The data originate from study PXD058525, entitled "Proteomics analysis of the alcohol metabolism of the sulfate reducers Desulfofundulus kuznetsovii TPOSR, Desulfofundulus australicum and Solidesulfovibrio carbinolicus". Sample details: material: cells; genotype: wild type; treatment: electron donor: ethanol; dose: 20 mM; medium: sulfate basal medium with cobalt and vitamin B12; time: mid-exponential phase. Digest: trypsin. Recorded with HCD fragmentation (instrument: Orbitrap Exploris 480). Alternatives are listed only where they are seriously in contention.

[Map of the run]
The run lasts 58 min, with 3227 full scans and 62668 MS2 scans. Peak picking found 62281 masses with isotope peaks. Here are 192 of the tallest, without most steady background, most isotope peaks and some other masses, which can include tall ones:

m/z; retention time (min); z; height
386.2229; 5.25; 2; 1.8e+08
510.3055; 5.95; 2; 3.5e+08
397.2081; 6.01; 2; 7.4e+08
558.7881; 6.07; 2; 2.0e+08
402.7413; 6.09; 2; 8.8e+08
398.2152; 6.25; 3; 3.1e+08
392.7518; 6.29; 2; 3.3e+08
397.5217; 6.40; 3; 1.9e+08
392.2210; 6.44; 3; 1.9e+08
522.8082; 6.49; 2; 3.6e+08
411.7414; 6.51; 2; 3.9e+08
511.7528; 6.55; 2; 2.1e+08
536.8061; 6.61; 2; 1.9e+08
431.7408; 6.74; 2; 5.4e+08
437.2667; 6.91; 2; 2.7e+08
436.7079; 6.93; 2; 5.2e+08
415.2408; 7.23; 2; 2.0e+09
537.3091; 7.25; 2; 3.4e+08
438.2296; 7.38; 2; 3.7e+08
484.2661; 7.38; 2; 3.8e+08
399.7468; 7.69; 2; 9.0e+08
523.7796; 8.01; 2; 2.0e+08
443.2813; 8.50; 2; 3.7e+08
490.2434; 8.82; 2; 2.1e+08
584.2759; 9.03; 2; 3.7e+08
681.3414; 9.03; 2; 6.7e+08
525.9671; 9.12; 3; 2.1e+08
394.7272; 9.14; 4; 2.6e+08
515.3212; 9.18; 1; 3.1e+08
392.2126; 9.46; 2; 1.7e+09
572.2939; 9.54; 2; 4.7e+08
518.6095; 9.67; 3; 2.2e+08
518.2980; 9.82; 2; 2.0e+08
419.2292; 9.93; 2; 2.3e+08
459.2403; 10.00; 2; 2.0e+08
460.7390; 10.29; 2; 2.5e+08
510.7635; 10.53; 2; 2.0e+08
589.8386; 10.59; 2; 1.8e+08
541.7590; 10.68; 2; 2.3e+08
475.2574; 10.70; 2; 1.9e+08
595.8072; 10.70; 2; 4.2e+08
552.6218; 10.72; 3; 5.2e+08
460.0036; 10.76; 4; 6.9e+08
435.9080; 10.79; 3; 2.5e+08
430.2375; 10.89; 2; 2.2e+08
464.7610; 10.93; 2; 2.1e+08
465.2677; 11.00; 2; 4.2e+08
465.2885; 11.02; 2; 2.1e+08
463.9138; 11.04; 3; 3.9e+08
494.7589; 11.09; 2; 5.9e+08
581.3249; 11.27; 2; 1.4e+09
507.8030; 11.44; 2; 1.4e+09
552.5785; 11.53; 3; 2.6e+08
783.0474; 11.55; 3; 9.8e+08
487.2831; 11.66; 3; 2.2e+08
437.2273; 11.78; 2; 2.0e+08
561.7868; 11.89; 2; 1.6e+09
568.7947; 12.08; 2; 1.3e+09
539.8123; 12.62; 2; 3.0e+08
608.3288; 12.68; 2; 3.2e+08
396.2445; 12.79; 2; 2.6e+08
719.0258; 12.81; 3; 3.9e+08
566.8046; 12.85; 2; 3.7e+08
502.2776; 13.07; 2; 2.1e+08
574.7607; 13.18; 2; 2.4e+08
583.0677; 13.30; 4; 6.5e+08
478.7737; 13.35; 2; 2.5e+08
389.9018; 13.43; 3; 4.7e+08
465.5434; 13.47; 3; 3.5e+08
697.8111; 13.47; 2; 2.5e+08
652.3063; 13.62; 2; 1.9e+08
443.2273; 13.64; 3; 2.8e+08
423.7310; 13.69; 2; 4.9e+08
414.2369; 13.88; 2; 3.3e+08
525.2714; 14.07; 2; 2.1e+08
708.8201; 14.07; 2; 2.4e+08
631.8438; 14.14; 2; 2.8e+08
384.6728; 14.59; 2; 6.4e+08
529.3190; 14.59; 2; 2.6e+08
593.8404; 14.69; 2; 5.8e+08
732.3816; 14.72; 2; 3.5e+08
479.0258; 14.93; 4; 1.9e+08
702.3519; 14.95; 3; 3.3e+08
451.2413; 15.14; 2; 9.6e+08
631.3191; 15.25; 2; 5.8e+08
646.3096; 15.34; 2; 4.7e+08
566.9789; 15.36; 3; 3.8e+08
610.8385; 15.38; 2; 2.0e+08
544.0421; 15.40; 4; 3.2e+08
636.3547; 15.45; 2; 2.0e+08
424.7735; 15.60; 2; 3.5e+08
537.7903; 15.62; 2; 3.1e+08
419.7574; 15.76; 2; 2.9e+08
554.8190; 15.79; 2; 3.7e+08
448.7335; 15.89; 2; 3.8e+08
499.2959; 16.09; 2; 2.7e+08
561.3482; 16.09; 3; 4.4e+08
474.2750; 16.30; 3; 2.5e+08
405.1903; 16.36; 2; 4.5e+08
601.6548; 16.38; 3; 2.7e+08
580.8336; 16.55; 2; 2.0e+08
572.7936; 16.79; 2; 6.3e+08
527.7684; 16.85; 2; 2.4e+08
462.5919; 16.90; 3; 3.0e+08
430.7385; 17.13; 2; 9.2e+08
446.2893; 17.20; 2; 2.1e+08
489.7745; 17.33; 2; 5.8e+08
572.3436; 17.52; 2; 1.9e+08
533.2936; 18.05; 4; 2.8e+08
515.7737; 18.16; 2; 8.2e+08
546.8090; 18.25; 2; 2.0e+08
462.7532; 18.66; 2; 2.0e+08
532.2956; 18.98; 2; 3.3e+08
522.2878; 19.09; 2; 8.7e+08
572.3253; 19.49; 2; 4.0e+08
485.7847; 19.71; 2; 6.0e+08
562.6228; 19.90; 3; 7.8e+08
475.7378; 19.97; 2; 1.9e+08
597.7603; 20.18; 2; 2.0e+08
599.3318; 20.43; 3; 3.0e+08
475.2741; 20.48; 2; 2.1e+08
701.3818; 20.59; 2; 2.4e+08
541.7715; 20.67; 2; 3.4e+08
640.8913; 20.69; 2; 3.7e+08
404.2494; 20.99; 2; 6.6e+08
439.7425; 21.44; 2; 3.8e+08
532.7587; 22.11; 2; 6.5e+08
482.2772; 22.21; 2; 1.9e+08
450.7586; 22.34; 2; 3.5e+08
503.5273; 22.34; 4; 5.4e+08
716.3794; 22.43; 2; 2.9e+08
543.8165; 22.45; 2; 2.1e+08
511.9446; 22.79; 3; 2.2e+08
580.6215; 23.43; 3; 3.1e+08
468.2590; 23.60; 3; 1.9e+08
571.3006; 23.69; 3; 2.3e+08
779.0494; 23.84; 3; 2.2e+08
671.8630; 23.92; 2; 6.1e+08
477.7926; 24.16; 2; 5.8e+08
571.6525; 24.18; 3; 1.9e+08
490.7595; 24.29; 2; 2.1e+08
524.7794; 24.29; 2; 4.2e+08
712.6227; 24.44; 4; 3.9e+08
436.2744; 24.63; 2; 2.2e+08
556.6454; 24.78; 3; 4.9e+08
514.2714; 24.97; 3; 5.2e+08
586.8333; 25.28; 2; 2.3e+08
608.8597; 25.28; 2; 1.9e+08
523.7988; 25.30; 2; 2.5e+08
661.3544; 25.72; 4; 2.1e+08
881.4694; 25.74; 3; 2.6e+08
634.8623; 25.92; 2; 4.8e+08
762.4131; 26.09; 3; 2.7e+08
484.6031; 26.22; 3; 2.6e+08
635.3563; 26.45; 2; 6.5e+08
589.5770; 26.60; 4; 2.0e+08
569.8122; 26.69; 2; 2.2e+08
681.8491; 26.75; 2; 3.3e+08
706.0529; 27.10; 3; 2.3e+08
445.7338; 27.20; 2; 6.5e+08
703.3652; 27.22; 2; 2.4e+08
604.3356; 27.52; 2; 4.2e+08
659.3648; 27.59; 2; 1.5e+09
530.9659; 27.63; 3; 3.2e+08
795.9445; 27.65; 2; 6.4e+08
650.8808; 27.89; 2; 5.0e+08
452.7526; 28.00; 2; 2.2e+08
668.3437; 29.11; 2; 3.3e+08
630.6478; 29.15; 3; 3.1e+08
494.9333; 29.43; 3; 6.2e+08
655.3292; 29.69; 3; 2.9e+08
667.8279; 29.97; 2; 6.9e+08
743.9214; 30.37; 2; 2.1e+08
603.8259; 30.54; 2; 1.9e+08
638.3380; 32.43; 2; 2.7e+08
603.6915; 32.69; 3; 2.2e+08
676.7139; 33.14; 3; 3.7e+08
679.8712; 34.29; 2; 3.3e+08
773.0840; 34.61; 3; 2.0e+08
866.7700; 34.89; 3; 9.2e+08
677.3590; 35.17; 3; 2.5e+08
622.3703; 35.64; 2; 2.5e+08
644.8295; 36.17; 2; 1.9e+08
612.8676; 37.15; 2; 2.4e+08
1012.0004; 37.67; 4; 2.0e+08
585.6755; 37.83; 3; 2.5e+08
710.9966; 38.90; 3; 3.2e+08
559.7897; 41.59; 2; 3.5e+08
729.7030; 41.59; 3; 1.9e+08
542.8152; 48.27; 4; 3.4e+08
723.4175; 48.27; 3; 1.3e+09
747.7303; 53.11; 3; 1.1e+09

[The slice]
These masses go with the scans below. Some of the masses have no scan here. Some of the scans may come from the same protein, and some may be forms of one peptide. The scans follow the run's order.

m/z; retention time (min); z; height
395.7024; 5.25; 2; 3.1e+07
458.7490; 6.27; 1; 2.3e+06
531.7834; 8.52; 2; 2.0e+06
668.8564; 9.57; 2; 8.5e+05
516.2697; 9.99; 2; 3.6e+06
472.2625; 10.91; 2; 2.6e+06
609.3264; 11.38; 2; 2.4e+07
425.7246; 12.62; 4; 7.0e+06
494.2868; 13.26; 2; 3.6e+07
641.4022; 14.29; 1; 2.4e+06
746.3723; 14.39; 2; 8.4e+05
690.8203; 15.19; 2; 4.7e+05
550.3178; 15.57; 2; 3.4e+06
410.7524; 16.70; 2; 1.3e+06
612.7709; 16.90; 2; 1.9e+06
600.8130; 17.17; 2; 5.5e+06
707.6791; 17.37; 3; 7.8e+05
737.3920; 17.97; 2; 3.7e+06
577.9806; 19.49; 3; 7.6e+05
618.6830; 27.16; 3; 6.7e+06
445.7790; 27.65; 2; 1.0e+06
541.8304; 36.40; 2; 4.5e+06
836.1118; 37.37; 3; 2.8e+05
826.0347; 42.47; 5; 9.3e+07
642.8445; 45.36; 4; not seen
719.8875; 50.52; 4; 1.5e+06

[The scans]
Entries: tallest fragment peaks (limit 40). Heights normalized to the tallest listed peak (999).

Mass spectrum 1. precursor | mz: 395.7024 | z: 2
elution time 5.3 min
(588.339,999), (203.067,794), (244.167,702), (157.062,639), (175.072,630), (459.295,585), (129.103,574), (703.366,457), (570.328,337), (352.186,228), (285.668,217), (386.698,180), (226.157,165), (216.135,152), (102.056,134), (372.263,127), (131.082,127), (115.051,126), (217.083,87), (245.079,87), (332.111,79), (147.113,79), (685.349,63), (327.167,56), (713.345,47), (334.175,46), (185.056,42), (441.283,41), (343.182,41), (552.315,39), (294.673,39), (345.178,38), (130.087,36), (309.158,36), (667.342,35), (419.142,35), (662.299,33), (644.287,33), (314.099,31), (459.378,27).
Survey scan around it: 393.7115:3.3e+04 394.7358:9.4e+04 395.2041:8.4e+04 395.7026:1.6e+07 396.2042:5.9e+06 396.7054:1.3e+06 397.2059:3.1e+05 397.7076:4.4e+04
Fragment ions: 147.113 is y1 +K, 244.167 is y2 +P, 372.263 is y3 +K, 459.295 is y4 +S, 588.339 is y5 +E, 294.673 is y5²⁺, 703.366 is y6 +D, 352.186 is y6²⁺, 203.067 is b2 +SD, 332.111 is b3 +E, 419.142 is b4 +S, 644.287 is b6 +KP, 129.103 is y1-H2O, 130.087 is y1-NH3, 226.157 is y2-H2O, 441.283 is y4-H2O, 570.328 is y5-H2O, 285.668 is y5-H2O²⁺, 685.349 is y6-H2O, 343.182 is y6-H2O²⁺, 185.056 is b2-H2O, 314.099 is b3-H2O, 175.072 is a2, 386.698 is precursor-H2O²⁺, 216.135 is internal-SK, 217.083 is internal-ES, 245.079 is internal-DE, 327.167 is internal-ESK-H2O, 345.178 is internal-ESK, 102.056 is immonium E
Candidates, best first:
  SDESKPK 99%

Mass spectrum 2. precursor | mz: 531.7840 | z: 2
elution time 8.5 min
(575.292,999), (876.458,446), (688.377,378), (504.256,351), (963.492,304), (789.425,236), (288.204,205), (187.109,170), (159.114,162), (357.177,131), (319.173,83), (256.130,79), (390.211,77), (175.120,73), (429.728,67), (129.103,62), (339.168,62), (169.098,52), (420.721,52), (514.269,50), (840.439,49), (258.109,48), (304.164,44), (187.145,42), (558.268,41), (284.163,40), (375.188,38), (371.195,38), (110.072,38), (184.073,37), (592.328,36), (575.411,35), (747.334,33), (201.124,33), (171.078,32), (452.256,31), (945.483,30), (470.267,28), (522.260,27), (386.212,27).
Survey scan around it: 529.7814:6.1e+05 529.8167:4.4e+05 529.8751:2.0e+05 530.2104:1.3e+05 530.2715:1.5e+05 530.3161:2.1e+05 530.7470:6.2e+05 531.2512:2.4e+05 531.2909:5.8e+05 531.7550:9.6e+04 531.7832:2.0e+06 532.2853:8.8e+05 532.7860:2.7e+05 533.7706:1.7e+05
Fragment ions: 175.120 is y1 +R, 319.173 is y3 +SG, 390.211 is y4 +A, 504.256 is y5 +N, 575.292 is y6 +A, 688.377 is y7 +I, 789.425 is y8 +T, 876.458 is y9 +S, 963.492 is y10 +S, 187.109 is b2 +VS, 375.188 is b4 +ST, 558.268 is y6-NH3, 386.212 is y8-H2O²⁺, 429.728 is y9-H2O²⁺, 945.483 is y10-H2O, 169.098 is b2-H2O, 256.130 is b3-H2O, 357.177 is b4-H2O, 470.267 is b5-H2O, 159.114 is a2
Candidates, best first:
  VSSTIANASGR 99%

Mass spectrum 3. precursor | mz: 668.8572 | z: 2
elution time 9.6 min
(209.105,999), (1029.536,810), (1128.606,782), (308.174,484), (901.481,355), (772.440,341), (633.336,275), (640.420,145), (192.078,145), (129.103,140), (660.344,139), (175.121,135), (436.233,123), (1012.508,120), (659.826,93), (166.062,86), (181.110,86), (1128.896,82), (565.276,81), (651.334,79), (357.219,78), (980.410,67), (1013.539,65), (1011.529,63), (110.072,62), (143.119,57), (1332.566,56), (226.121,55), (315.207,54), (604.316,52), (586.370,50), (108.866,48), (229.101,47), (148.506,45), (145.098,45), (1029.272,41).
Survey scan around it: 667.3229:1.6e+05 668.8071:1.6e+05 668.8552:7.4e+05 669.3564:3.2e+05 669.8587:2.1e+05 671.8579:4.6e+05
Fragment ions: 175.121 is y1 +R, 586.370 is y6, 772.440 is y8 +GE, 901.481 is y9 +E, 1029.536 is y10 +Q, 1128.606 is y11 +V, 633.336 is y12²⁺ +H, 209.105 is b2 +AH, 308.174 is b3 +V, 436.233 is b4 +Q, 565.276 is b5 +E, 1011.529 is y10-H2O, 1012.508 is y10-NH3, 181.110 is a2, 660.344 is precursor-NH3²⁺, 110.072 is immonium H
Candidates, best first:
  AHVQEGEAVVAAR 99%

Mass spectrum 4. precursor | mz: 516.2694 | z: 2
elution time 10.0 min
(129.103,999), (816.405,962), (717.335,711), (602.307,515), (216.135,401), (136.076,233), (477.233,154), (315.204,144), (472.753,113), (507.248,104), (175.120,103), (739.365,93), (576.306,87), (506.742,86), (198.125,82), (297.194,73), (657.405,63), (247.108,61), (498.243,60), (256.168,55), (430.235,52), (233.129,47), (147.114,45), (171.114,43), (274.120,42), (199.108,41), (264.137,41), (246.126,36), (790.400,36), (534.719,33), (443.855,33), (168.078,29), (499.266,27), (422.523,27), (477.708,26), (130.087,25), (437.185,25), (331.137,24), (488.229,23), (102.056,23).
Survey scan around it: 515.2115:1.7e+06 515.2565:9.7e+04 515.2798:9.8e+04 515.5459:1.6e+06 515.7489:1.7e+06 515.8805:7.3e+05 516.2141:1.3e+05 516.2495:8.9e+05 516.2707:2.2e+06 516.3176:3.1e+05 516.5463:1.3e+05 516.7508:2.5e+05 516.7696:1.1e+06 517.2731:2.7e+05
Fragment ions: 175.120 is y1 +R, 602.307 is y5, 717.335 is y6 +D, 816.405 is y7 +V, 472.753 is y8²⁺ +K, 216.135 is b2 +SK, 315.204 is b3 +V, 430.235 is b4 +D, 198.125 is b2-H2O, 199.108 is b2-NH3, 297.194 is b3-H2O
Candidates, best first:
  SKVDSPGWR 99%

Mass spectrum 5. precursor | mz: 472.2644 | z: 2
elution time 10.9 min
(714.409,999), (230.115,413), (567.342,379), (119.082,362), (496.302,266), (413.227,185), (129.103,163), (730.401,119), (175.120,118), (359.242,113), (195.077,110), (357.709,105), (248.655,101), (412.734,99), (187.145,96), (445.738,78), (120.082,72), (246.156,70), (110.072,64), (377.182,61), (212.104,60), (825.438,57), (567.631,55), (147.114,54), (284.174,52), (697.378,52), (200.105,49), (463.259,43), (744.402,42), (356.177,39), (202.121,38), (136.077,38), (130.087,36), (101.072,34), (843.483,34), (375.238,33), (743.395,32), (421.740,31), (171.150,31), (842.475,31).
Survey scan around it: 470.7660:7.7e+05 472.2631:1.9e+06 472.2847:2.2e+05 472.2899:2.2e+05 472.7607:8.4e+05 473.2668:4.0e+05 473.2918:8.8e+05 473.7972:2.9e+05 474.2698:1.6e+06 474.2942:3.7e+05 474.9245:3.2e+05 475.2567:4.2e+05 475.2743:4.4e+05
Fragment ions: 175.120 is y1 +R, 246.156 is y2 +A, 359.242 is y3 +L, 496.302 is y4 +H, 248.655 is y4²⁺, 567.342 is y5 +A, 284.174 is y5²⁺, 714.409 is y6 +F, 357.709 is y6²⁺, 842.475 is y7 +Q, 421.740 is y7²⁺, 230.115 is b2 +TQ, 377.182 is b3 +F, 697.378 is y6-NH3, 825.438 is y7-NH3, 413.227 is y7-NH3²⁺, 212.104 is b2-H2O, 202.121 is a2, 463.259 is precursor-H2O²⁺, 356.177 is internal-FAH, 101.072 is immonium Q, 110.072 is immonium H, 120.082 is immonium F
Candidates, best first:
  TQFAHLAR 99%

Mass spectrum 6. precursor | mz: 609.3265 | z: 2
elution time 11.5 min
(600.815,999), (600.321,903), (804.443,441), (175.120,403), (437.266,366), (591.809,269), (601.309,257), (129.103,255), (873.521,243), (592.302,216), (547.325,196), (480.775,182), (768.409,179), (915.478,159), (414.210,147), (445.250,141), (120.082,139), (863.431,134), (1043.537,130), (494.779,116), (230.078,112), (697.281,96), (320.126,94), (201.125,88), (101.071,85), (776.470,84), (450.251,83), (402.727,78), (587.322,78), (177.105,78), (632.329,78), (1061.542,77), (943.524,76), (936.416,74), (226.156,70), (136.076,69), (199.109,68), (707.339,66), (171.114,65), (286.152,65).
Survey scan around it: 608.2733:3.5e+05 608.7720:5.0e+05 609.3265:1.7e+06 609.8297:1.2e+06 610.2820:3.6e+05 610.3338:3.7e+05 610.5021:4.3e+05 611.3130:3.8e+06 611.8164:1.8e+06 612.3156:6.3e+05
Fragment ions: 175.120 is y1 +R, 450.251 is y3 +FQ, 804.443 is y7, 402.727 is y7²⁺, 480.775 is y8²⁺ +R, 414.210 is b3 +QER, 768.409 is b7, 915.478 is b8 +F, 1043.537 is b9 +Q, 286.152 is y2-NH3, 943.524 is y8-NH3, 101.071 is a1, 600.321 is precursor-H2O²⁺, 600.815 is precursor-NH3²⁺, 171.114 is internal-PT-CO, 199.109 is internal-PT, 120.082 is immonium F
Candidates, best first:
  QERPTGVFQR 99%

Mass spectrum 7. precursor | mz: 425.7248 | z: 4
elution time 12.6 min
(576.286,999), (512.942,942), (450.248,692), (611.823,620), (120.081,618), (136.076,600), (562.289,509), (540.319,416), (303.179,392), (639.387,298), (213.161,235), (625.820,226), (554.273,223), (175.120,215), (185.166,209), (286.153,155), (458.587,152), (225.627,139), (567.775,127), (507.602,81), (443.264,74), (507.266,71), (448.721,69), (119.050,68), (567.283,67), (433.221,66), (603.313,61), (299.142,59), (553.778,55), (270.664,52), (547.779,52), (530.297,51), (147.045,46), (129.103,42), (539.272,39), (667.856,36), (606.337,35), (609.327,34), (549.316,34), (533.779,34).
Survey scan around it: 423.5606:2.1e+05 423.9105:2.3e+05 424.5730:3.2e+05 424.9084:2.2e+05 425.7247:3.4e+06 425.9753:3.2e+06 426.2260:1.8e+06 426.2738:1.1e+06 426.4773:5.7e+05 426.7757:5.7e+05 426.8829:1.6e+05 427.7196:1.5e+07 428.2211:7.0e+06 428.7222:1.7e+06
Fragment ions: 175.120 is y1 +R, 303.179 is y2 +Q, 450.248 is y3 +F, 225.627 is y3²⁺, 549.316 is y4 +V, 606.337 is y5 +G, 609.327 is y10²⁺, 458.587 is y11³⁺ +R, 512.942 is y12³⁺ +Y, 448.721 is b6²⁺, 547.779 is b8²⁺ +PT, 576.286 is b9²⁺ +G, 625.820 is b10²⁺ +V, 286.153 is y2-NH3, 433.221 is y3-NH3, 567.283 is b9-H2O²⁺, 567.775 is b9-NH3²⁺, 299.142 is a2, 120.081 is immonium F, 136.076 is immonium Y
Candidates, best first:
  YYRQERPTGVFQR 99%

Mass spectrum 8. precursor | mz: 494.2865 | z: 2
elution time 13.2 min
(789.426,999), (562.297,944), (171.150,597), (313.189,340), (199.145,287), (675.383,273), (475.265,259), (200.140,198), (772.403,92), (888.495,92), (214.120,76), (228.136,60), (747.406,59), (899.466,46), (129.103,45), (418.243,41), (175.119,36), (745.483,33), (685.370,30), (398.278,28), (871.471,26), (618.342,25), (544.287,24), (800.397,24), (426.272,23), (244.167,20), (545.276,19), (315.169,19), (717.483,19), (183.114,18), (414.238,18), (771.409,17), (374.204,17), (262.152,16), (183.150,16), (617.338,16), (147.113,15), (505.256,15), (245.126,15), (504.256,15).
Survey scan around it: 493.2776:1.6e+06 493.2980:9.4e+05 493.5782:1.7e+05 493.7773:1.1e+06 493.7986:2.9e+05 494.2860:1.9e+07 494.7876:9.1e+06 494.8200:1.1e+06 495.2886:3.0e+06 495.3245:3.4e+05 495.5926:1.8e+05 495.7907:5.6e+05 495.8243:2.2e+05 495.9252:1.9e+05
Fragment ions: 175.119 is y1 +R, 262.152 is y2 +S, 418.243 is y4 +GV, 475.265 is y5 +G, 562.297 is y6 +S, 675.383 is y7 +I, 789.426 is y8 +N, 888.495 is y9 +V, 199.145 is b2 +VV, 313.189 is b3 +N, 426.272 is b4 +I, 245.126 is y2-NH3, 544.287 is y6-H2O, 545.276 is y6-NH3, 771.409 is y8-H2O, 772.403 is y8-NH3, 871.471 is y9-NH3, 171.150 is a2, 398.278 is a4, 200.140 is internal-NI-CO, 214.120 is internal-VN, 228.136 is internal-NI, 315.169 is internal-NIS, 414.238 is internal-VNIS
Candidates, best first:
  VVNISGGVSR 99%

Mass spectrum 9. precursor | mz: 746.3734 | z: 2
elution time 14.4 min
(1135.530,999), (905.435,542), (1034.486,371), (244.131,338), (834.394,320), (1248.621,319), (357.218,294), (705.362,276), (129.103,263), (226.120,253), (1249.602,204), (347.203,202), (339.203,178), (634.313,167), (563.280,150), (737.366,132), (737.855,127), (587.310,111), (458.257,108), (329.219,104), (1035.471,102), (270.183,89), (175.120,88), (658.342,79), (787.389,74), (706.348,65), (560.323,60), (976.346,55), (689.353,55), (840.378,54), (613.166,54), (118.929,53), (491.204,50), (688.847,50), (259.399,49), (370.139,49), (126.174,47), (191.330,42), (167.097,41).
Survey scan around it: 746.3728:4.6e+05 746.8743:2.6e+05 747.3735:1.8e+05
Fragment ions: 175.120 is y1 +R, 347.203 is y3 +TA, 563.280 is y5 +TD, 634.313 is y6 +A, 705.362 is y7 +A, 834.394 is y8 +E, 905.435 is y9 +A, 1034.486 is y10 +E, 1135.530 is y11 +T, 1248.621 is y12 +I, 688.847 is y13²⁺ +K, 244.131 is b2 +DK, 357.218 is b3 +I, 458.257 is b4 +T, 587.310 is b5 +E, 658.342 is b6 +A, 787.389 is b7 +E, 226.120 is b2-H2O, 339.203 is b3-H2O, 329.219 is a3, 737.366 is precursor-H2O²⁺, 737.855 is precursor-NH3²⁺, 689.353 is y13²⁺ iso1
Candidates, best first:
  DKITEAEAATDTAR 99%

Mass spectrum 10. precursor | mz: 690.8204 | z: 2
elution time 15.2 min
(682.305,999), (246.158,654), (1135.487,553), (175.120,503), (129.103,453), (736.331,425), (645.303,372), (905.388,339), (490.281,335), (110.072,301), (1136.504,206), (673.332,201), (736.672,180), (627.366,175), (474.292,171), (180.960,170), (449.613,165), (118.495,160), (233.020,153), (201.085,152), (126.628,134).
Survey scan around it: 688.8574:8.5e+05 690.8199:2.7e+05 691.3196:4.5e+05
Fragment ions: 175.120 is y1 +R, 246.158 is y2 +A, 736.331 is y6, 645.303 is b5, 905.388 is b7 +ME, 1135.487 is b9 +TE, 682.305 is precursor-NH3²⁺
Candidates, best first:
  RLMEDMETEAR 90%

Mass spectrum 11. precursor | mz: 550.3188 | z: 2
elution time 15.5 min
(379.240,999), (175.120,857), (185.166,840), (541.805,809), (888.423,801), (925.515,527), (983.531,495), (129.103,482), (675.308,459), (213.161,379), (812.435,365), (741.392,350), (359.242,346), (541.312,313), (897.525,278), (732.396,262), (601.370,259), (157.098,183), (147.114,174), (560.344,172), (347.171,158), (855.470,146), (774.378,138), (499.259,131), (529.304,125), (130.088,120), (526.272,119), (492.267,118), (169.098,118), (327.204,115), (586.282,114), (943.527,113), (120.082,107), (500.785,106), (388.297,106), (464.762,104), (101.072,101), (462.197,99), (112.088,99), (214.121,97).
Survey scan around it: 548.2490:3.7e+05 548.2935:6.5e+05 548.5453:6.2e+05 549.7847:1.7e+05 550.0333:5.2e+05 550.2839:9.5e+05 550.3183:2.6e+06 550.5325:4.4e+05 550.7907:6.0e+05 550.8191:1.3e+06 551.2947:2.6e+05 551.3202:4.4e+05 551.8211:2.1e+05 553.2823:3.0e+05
Fragment ions: 175.120 is y1 +R, 359.242 is y3 +AL, 601.370 is y5 +LE, 379.240 is y6²⁺ +R, 500.785 is y9²⁺ +GAD, 157.098 is b2 +VG, 741.392 is b7, 812.435 is b8 +A, 925.515 is b9 +L, 855.470 is y7-NH3, 983.531 is y9-NH3, 492.267 is y9-NH3²⁺, 129.103 is a2, 897.525 is a9, 541.312 is precursor-H2O²⁺, 541.805 is precursor-NH3²⁺, 112.088 is immonium R-NH3
Candidates, best first:
  VGADRLEALR 99%

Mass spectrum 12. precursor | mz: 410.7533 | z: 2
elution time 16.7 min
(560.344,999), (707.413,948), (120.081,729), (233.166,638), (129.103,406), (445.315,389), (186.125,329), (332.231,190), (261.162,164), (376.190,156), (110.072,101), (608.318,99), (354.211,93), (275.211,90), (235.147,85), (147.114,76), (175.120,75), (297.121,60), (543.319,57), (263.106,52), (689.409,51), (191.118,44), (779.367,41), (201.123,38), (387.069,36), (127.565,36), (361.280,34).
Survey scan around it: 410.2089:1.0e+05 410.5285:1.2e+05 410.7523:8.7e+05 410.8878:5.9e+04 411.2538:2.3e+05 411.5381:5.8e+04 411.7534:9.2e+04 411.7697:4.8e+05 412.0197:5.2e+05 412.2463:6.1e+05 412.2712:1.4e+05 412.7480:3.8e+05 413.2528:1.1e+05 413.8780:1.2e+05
Fragment ions: 147.114 is y1 +K, 275.211 is y2 +K, 332.231 is y3 +G, 445.315 is y4 +L, 560.344 is y5 +D, 707.413 is y6 +F, 354.211 is y6²⁺, 261.162 is b2 +LF, 376.190 is b3 +D, 129.103 is y1-H2O, 543.319 is y5-NH3, 689.409 is y6-H2O, 233.166 is a2, 186.125 is internal-GK, 263.106 is internal-FD, 120.081 is immonium F
Candidates, best first:
  LFDLGKK 99%

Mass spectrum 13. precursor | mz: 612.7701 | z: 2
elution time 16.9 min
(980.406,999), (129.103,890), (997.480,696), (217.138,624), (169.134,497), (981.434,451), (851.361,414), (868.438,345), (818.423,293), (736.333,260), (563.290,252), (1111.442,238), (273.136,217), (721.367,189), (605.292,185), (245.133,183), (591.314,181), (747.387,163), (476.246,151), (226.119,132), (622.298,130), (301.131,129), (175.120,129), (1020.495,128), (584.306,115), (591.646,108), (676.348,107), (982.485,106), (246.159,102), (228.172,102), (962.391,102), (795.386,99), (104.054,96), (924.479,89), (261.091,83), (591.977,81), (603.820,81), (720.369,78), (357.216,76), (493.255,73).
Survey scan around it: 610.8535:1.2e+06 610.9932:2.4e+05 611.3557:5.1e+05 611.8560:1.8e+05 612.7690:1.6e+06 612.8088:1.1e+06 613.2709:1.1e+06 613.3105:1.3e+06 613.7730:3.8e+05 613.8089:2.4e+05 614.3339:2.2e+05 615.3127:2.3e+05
Compared with scan 10, the neutral mass is about 156.10 Da lighter. The peaks in common include scan 10's y1, y2 and y6.
Fragment ions: 175.120 is y1 +R, 246.159 is y2 +A, 476.246 is y4 +TE, 605.292 is y5 +E, 736.333 is y6 +M, 851.361 is y7 +D, 980.406 is y8 +E, 1111.442 is y9 +M, 245.133 is b2 +LM, 962.391 is y8-H2O, 217.138 is a2, 104.054 is immonium M
Candidates, best first:
  LMEDMETEAR 99%
Looks chimeric with: VKEFVENGFR, charge 2, m/z 612.83; its peaks: 228.172 is b2, 357.216 is b3, 493.255 is y4, 622.298 is y5, 721.367 is y6, 868.438 is y7, 997.480 is y8

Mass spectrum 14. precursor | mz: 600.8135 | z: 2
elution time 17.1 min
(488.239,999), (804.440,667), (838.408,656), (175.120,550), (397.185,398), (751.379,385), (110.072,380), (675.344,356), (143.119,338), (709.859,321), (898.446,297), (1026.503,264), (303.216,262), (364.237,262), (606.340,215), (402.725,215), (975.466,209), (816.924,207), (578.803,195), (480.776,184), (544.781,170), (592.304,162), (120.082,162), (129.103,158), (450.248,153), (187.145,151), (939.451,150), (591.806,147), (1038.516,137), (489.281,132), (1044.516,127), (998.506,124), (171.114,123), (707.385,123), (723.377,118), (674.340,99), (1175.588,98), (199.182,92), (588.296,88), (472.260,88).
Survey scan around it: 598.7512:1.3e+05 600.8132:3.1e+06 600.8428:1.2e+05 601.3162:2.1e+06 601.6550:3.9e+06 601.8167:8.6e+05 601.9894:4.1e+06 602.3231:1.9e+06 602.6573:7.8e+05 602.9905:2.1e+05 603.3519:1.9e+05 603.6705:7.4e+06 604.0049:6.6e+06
Compared with scan 6, this peptide measures about 17.03 Da lighter. Recurring here: scan 6's y1, y3, y7, y7²⁺ and y8²⁺. Shifted by that mass: that scan's b3 to 397.185, b7 to 751.379, b8 to 898.446, b9 to 1026.503.
Fragment ions: 175.120 is y1 +R, 450.248 is y3 +FQ, 606.340 is y5 +GV, 707.385 is y6 +T, 804.440 is y7 +P, 402.725 is y7²⁺, 480.776 is y8²⁺ +R, 397.185 is b3 +(pyro)-QER, 751.379 is b7, 898.446 is b8 +F, 1026.503 is b9 +Q, 472.260 is y8-NH3²⁺, 723.377 is a7, 998.506 is a9, 591.806 is precursor-H2O²⁺, 592.304 is precursor-NH3²⁺, 120.082 is immonium F
Candidates, best first:
  (pyro)-QERPTGVFQR 99%

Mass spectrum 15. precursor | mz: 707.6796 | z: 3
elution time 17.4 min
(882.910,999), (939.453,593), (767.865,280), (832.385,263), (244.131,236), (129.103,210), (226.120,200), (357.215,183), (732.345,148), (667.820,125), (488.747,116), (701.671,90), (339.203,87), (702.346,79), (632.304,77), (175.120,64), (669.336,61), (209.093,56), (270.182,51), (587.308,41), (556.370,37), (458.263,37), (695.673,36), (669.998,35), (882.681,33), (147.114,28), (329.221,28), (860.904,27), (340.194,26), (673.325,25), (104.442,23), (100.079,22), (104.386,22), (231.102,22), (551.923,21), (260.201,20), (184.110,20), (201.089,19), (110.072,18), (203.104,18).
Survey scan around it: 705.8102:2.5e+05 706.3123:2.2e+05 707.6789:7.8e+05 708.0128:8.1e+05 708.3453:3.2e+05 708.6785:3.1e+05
Compared with scan 9, this peptide measures about 629.28 Da heavier. Recurring here: scan 9's b2, b3, b4, b5 and y1.
Fragment ions: 175.120 is y1 +R, 488.747 is y8²⁺, 632.304 is y11²⁺ +ATD, 667.820 is y12²⁺ +A, 732.345 is y13²⁺ +E, 767.865 is y14²⁺ +A, 832.385 is y15²⁺ +E, 882.910 is y16²⁺ +T, 939.453 is y17²⁺ +I, 669.336 is y18³⁺ +K, 244.131 is b2 +DK, 357.215 is b3 +I, 458.263 is b4 +T, 587.308 is b5 +E, 226.120 is b2-H2O, 339.203 is b3-H2O, 329.221 is a3, 701.671 is precursor-H2O³⁺, 201.089 is internal-EA
Candidates, best first:
  DKITEAEAATDTARQESER 99%

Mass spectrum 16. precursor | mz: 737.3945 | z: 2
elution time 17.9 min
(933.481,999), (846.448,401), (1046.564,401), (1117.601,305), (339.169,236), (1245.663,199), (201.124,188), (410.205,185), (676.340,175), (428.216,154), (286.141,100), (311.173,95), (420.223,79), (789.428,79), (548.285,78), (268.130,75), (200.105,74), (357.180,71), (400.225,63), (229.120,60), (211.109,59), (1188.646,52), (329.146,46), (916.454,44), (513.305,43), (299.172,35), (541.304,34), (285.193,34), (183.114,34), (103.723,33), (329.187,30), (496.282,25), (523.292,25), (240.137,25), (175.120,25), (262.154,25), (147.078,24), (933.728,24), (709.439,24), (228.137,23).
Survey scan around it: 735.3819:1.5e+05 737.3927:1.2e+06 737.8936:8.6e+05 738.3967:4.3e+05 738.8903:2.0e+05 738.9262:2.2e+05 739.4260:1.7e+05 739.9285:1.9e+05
Fragment ions: 175.120 is y1 +R, 262.154 is y2 +S, 420.223 is y4 +GT, 548.285 is y5 +Q, 676.340 is y6 +Q, 789.428 is y7 +I, 846.448 is y8 +G, 933.481 is y9 +S, 1046.564 is y10 +I, 1117.601 is y11 +A, 1188.646 is y12 +A, 1245.663 is y13 +G, 229.120 is b2 +EV, 286.141 is b3 +G, 357.180 is b4 +A, 428.216 is b5 +A, 541.304 is b6 +I, 916.454 is y9-NH3, 211.109 is b2-H2O, 268.130 is b3-H2O, 339.169 is b4-H2O, 410.205 is b5-H2O, 523.292 is b6-H2O, 201.124 is a2, 400.225 is a5, 513.305 is a6, 200.105 is internal-GAA, 228.137 is internal-VGA, 299.172 is internal-GIQ
Candidates, best first:
  EVGAAISGIQQGTSR 99%

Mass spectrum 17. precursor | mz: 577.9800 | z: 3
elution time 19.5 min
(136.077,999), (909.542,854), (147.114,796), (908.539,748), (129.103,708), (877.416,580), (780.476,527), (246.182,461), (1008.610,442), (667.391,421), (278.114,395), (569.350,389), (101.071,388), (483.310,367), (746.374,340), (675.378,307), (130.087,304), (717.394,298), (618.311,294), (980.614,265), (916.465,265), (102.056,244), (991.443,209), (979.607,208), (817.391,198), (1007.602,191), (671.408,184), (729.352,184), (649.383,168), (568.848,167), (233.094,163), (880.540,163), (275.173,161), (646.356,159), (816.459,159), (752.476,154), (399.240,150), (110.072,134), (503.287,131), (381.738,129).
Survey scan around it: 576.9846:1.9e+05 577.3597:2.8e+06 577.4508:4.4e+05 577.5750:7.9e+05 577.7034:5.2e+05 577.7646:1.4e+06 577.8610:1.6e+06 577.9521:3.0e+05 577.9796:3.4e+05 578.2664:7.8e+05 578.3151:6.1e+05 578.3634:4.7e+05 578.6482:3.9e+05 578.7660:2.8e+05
Fragment ions: 147.114 is y1 +K, 646.356 is y5, 717.394 is y6 +A, 816.459 is y7 +V, 817.391 is b9, 916.465 is b10 +V, 129.103 is y1-H2O, 130.087 is y1-NH3, 101.071 is a2, 102.056 is immonium E
Candidates, best first:
  AGEAGRGFAVVADEVRK 90%
Looks chimeric with: RVNIPSLQVK, charge 2, m/z 577.36; its peaks: 246.182 is y2, 667.391 is b6, 671.408 is y6, 780.476 is b7, 908.539 is b8, 1007.602 is b9

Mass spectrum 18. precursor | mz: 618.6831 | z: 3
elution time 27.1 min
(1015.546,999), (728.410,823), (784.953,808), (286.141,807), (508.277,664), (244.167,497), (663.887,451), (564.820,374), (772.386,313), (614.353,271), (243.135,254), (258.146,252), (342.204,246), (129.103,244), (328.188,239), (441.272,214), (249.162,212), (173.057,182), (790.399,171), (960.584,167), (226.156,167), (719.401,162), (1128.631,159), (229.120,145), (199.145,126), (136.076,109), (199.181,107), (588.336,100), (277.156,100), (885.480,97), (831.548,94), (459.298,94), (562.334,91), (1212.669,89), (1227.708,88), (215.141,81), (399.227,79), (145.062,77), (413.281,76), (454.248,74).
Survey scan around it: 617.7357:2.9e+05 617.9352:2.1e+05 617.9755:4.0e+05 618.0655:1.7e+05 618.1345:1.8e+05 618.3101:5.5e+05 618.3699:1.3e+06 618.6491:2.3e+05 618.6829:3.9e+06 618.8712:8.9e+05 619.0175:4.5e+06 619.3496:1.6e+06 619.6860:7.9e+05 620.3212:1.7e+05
Against scan 1, this peptide measures about 1063.64 Da heavier. Shared peaks include that scan's y2, y4 and y5.
Fragment ions: 244.167 is y2 +PK, 459.298 is y4 +SK, 588.336 is y5 +E, 790.399 is y7 +SD, 1015.546 is y9 +PK, 508.277 is y9²⁺, 1128.631 is y10 +L, 564.820 is y10²⁺, 1227.708 is y11 +V, 614.353 is y11²⁺, 663.887 is y12²⁺ +V, 728.410 is y13²⁺ +E, 784.953 is y14²⁺ +L, 173.057 is b2 +DG, 286.141 is b3 +L, 399.227 is b4 +L, 129.103 is y1-H2O, 226.156 is y2-H2O, 772.386 is y7-H2O, 719.401 is y13-H2O²⁺, 145.062 is a2, 258.146 is a3, 199.145 is internal-VV, 215.141 is internal-LE-CO, 229.120 is internal-EV, 243.135 is internal-LE, 328.188 is internal-EVV, 342.204 is internal-LEV, 441.272 is internal-LEVV
Candidates, best first:
  DGLLEVVLPKSDESKPK 99%

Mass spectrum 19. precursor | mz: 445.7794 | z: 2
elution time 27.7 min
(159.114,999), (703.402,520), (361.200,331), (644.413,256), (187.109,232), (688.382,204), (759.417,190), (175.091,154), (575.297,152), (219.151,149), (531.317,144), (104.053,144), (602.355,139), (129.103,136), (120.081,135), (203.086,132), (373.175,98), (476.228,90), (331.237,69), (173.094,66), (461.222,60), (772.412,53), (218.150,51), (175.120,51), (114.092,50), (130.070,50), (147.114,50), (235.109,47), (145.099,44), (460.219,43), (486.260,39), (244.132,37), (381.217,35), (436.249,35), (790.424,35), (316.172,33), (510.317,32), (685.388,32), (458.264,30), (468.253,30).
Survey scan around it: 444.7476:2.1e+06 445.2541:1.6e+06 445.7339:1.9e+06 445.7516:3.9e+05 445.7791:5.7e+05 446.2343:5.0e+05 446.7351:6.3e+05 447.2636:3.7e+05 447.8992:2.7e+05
Fragment ions: 175.120 is y1 +R, 644.413 is y6, 219.151 is a2, 120.081 is immonium F
Candidates, best first:
  FVGIVSLR 90%
Looks chimeric with: MAIVDWR, charge 2, m/z 445.73; its peaks: 203.086 is b2, 361.200 is y2, 476.228 is y3, 575.297 is y4, 688.382 is y5, 759.417 is y6

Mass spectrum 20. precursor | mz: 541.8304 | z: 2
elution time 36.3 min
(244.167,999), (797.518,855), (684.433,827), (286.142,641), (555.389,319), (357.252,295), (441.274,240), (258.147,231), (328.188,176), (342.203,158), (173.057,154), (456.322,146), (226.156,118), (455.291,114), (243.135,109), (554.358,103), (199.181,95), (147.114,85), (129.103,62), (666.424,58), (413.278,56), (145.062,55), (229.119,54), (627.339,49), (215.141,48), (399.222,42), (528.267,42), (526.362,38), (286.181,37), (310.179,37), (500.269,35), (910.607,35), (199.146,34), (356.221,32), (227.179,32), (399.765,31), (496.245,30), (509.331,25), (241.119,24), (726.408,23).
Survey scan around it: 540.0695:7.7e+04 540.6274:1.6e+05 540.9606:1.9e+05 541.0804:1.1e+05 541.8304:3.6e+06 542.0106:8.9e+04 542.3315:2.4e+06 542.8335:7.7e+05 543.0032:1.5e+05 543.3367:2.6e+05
Compared with scan 18, this peptide measures about 771.38 Da lighter. Recurring here: that scan's b2, b3, b4 and y2. Shifted by that mass: scan 18's y10 to 357.252 (y3 here), y11 to 456.322 (y4 here).
Fragment ions: 147.114 is y1 +K, 244.167 is y2 +P, 357.252 is y3 +L, 456.322 is y4 +V, 555.389 is y5 +V, 684.433 is y6 +E, 797.518 is y7 +L, 910.607 is y8 +L, 173.057 is b2 +DG, 286.142 is b3 +L, 399.222 is b4 +L, 528.267 is b5 +E, 627.339 is b6 +V, 726.408 is b7 +V, 129.103 is y1-H2O, 226.156 is y2-H2O, 666.424 is y6-H2O, 145.062 is a2, 258.147 is a3, 199.146 is internal-VV, 199.181 is internal-LL-CO, 215.141 is internal-LE-CO, 227.179 is internal-LL, 229.119 is internal-EV, 243.135 is internal-LE, 310.179 is internal-EVV-H2O, 328.188 is internal-EVV, 342.203 is internal-LEV, 356.221 is internal-LLE, 441.274 is internal-LEVV, 455.291 is internal-LLEV
Candidates, best first:
  DGLLEVVLPK 99%

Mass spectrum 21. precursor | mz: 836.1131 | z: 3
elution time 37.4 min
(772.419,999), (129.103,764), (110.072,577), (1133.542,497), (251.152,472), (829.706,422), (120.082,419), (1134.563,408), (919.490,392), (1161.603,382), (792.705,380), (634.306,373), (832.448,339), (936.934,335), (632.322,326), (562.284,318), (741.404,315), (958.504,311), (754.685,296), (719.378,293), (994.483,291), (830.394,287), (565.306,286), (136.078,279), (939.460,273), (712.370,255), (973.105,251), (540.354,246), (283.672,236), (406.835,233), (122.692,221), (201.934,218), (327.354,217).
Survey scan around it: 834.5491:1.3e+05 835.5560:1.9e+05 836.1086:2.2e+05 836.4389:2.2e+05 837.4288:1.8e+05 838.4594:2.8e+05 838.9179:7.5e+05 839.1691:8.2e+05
Fragment ions: 562.284 is y6, 772.419 is y8 +PL, 958.504 is y9 +W, 632.322 is y12²⁺ +AAY, 251.152 is b2 +HL, 741.404 is b6, 565.306 is b9²⁺ +KPY, 129.103 is y1-H2O, 110.072 is immonium H, 120.082 is immonium F, 136.078 is immonium Y
Candidates, best first:
  HLTLFEKPYIAAYWPLTDAAGK selected as M+1 85%
  none of these 15%

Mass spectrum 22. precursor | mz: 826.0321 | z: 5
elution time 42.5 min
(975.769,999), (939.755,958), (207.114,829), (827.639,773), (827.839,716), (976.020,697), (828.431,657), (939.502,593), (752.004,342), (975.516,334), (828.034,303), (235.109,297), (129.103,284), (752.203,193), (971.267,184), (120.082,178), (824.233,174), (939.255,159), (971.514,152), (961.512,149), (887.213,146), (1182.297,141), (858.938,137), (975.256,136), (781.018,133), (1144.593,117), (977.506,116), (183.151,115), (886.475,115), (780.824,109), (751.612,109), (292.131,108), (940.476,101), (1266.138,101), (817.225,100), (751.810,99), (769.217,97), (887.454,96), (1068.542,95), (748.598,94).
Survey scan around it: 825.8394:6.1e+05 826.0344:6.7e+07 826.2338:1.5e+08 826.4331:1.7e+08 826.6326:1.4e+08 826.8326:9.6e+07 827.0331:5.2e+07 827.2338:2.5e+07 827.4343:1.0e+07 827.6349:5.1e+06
Fragment ions: no ion series assigned
Candidates, best first: not identified

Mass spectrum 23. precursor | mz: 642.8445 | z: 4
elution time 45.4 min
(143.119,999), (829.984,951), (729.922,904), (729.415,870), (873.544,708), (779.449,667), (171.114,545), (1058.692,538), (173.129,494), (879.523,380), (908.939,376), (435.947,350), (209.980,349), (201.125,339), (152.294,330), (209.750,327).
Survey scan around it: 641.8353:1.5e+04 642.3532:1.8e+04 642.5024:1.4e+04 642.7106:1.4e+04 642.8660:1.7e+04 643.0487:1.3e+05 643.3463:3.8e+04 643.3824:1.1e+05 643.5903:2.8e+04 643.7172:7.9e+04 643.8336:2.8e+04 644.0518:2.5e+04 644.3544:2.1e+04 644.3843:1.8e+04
Fragment ions: no ion series assigned
Candidates, best first: unidentified

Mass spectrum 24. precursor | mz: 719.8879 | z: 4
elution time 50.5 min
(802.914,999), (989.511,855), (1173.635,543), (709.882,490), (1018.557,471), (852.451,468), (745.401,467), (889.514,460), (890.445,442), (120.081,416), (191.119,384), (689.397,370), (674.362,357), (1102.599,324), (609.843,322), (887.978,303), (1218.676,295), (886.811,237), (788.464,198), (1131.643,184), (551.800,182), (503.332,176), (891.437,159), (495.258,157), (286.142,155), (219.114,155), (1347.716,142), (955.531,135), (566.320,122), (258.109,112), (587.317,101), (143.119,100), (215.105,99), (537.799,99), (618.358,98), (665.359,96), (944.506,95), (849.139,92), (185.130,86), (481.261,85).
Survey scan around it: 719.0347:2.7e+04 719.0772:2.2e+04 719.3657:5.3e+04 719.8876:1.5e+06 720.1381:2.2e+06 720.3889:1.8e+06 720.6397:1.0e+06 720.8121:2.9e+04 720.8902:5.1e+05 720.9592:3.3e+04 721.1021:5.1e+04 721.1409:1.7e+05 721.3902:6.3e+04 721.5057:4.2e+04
Fragment ions: 503.332 is y4, 618.358 is y5 +D, 689.397 is y6 +A, 788.464 is y7 +V, 889.514 is y8 +T, 1018.557 is y9 +E, 1131.643 is y10 +L, 566.320 is y10²⁺, 1218.676 is y11 +S, 609.843 is y11²⁺, 1347.716 is y12 +E, 709.882 is y13²⁺ +A, 745.401 is y14²⁺ +A, 802.914 is y15²⁺ +D, 852.451 is y16²⁺ +V, 944.506 is y18²⁺ +LA, 886.811 is y25³⁺, 219.114 is b2 +AF, 674.362 is b6, 890.445 is b8 +TD, 989.511 is b9 +V, 495.258 is b9²⁺, 1102.599 is b10 +L, 551.800 is b10²⁺, 1173.635 is b11 +A, 587.317 is b11²⁺, 665.359 is y12-H2O²⁺, 191.119 is a2, 185.130 is internal-AL, 215.105 is internal-DV, 258.109 is internal-DAA, 286.142 is internal-AVD, 120.081 is immonium F
Candidates, best first:
  AFDALRTDVLAVDAAESLETVADKLSR 99%

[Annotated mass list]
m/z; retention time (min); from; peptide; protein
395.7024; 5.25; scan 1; SDESKPK; Hsp20/alpha crystallin family protein (A0A4V0YQJ4)
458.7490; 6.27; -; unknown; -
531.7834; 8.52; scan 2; VSSTIANASGR; Methyl-accepting chemotaxis protein (A0A4P6HIY5)
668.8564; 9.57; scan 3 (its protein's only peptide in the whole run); AHVQEGEAVVAAR; recB (rests on one peptide)
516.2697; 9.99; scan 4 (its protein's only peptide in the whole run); SKVDSPGWR; cydB (rests on one peptide)
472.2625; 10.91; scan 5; TQFAHLAR; Methyl-accepting chemotaxis protein (A0A4P6HIY5)
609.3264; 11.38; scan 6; QERPTGVFQR; Hsp20/alpha crystallin family protein (A0A4V0YQJ4)
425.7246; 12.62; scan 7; YYRQERPTGVFQR; Hsp20/alpha crystallin family protein (A0A4V0YQJ4)
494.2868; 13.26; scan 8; VVNISGGVSR; Hsp20/alpha crystallin family protein (A0A4V0YQJ4)
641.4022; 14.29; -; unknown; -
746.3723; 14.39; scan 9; DKITEAEAATDTAR; Methyl-accepting chemotaxis protein (A0A4P6HIY5)
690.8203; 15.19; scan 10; RLMEDMETEAR; Methyl-accepting chemotaxis protein (A0A4P6HIY5)
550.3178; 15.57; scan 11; VGADRLEALR; Methyl-accepting chemotaxis protein (A0A4P6HIY5)
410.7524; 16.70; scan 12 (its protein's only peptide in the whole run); LFDLGKK; Uncharacterized protein (A0A4P6HKF3) (rests on one peptide)
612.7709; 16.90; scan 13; LMEDMETEAR; Methyl-accepting chemotaxis protein (A0A4P6HIY5)
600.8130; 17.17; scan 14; (pyro)-QERPTGVFQR; Hsp20/alpha crystallin family protein (A0A4V0YQJ4)
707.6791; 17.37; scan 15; DKITEAEAATDTARQESER; Methyl-accepting chemotaxis protein (A0A4P6HIY5)
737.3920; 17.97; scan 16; EVGAAISGIQQGTSR; Methyl-accepting chemotaxis protein (A0A4P6HIY5)
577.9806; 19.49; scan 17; AGEAGRGFAVVADEVRK; Methyl-accepting chemotaxis protein (A0A4P6HIY5)
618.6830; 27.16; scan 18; DGLLEVVLPKSDESKPK; Hsp20/alpha crystallin family protein (A0A4V0YQJ4)
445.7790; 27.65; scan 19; FVGIVSLR; CBS domain-containing protein (A0A4P6HMH7)
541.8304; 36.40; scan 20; DGLLEVVLPK; Hsp20/alpha crystallin family protein (A0A4V0YQJ4)
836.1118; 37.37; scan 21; HLTLFEKPYIAAYWPLTDAAGK selected as M+1; Methyl-accepting chemotaxis protein (A0A4P6HIY5)
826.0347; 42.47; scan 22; unknown; -
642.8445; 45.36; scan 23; unknown; -
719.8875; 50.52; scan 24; AFDALRTDVLAVDAAESLETVADKLSR; CBS domain-containing protein (A0A4P6HMH7)

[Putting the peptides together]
- Scans 1, 6, 7, 8, 14, 18 and 20: 6 peptides of Hsp20/alpha crystallin family protein (C3Y92_04345, A0A4V0YQJ4, Solidesulfovibrio carbinolicus). These scans cover residues 83-105 and 114-130 of its 137 residues.
- Scans 2, 5, 9, 10, 11, 13, 15, 16, 17 and 21: 10 peptides of Methyl-accepting chemotaxis protein (C3Y92_00165, A0A4P6HIY5, Solidesulfovibrio carbinolicus). These scans cover residues 50-67, 201-211, 236-257, 351-369, 532-548, 559-573 and 667-677 of its 687 residues.
- Scans 19 and 24: 2 peptides of CBS domain-containing protein (C3Y92_13845, A0A4P6HMH7, Solidesulfovibrio carbinolicus). These scans cover residues 6-32 and 51-58 of its 162 residues.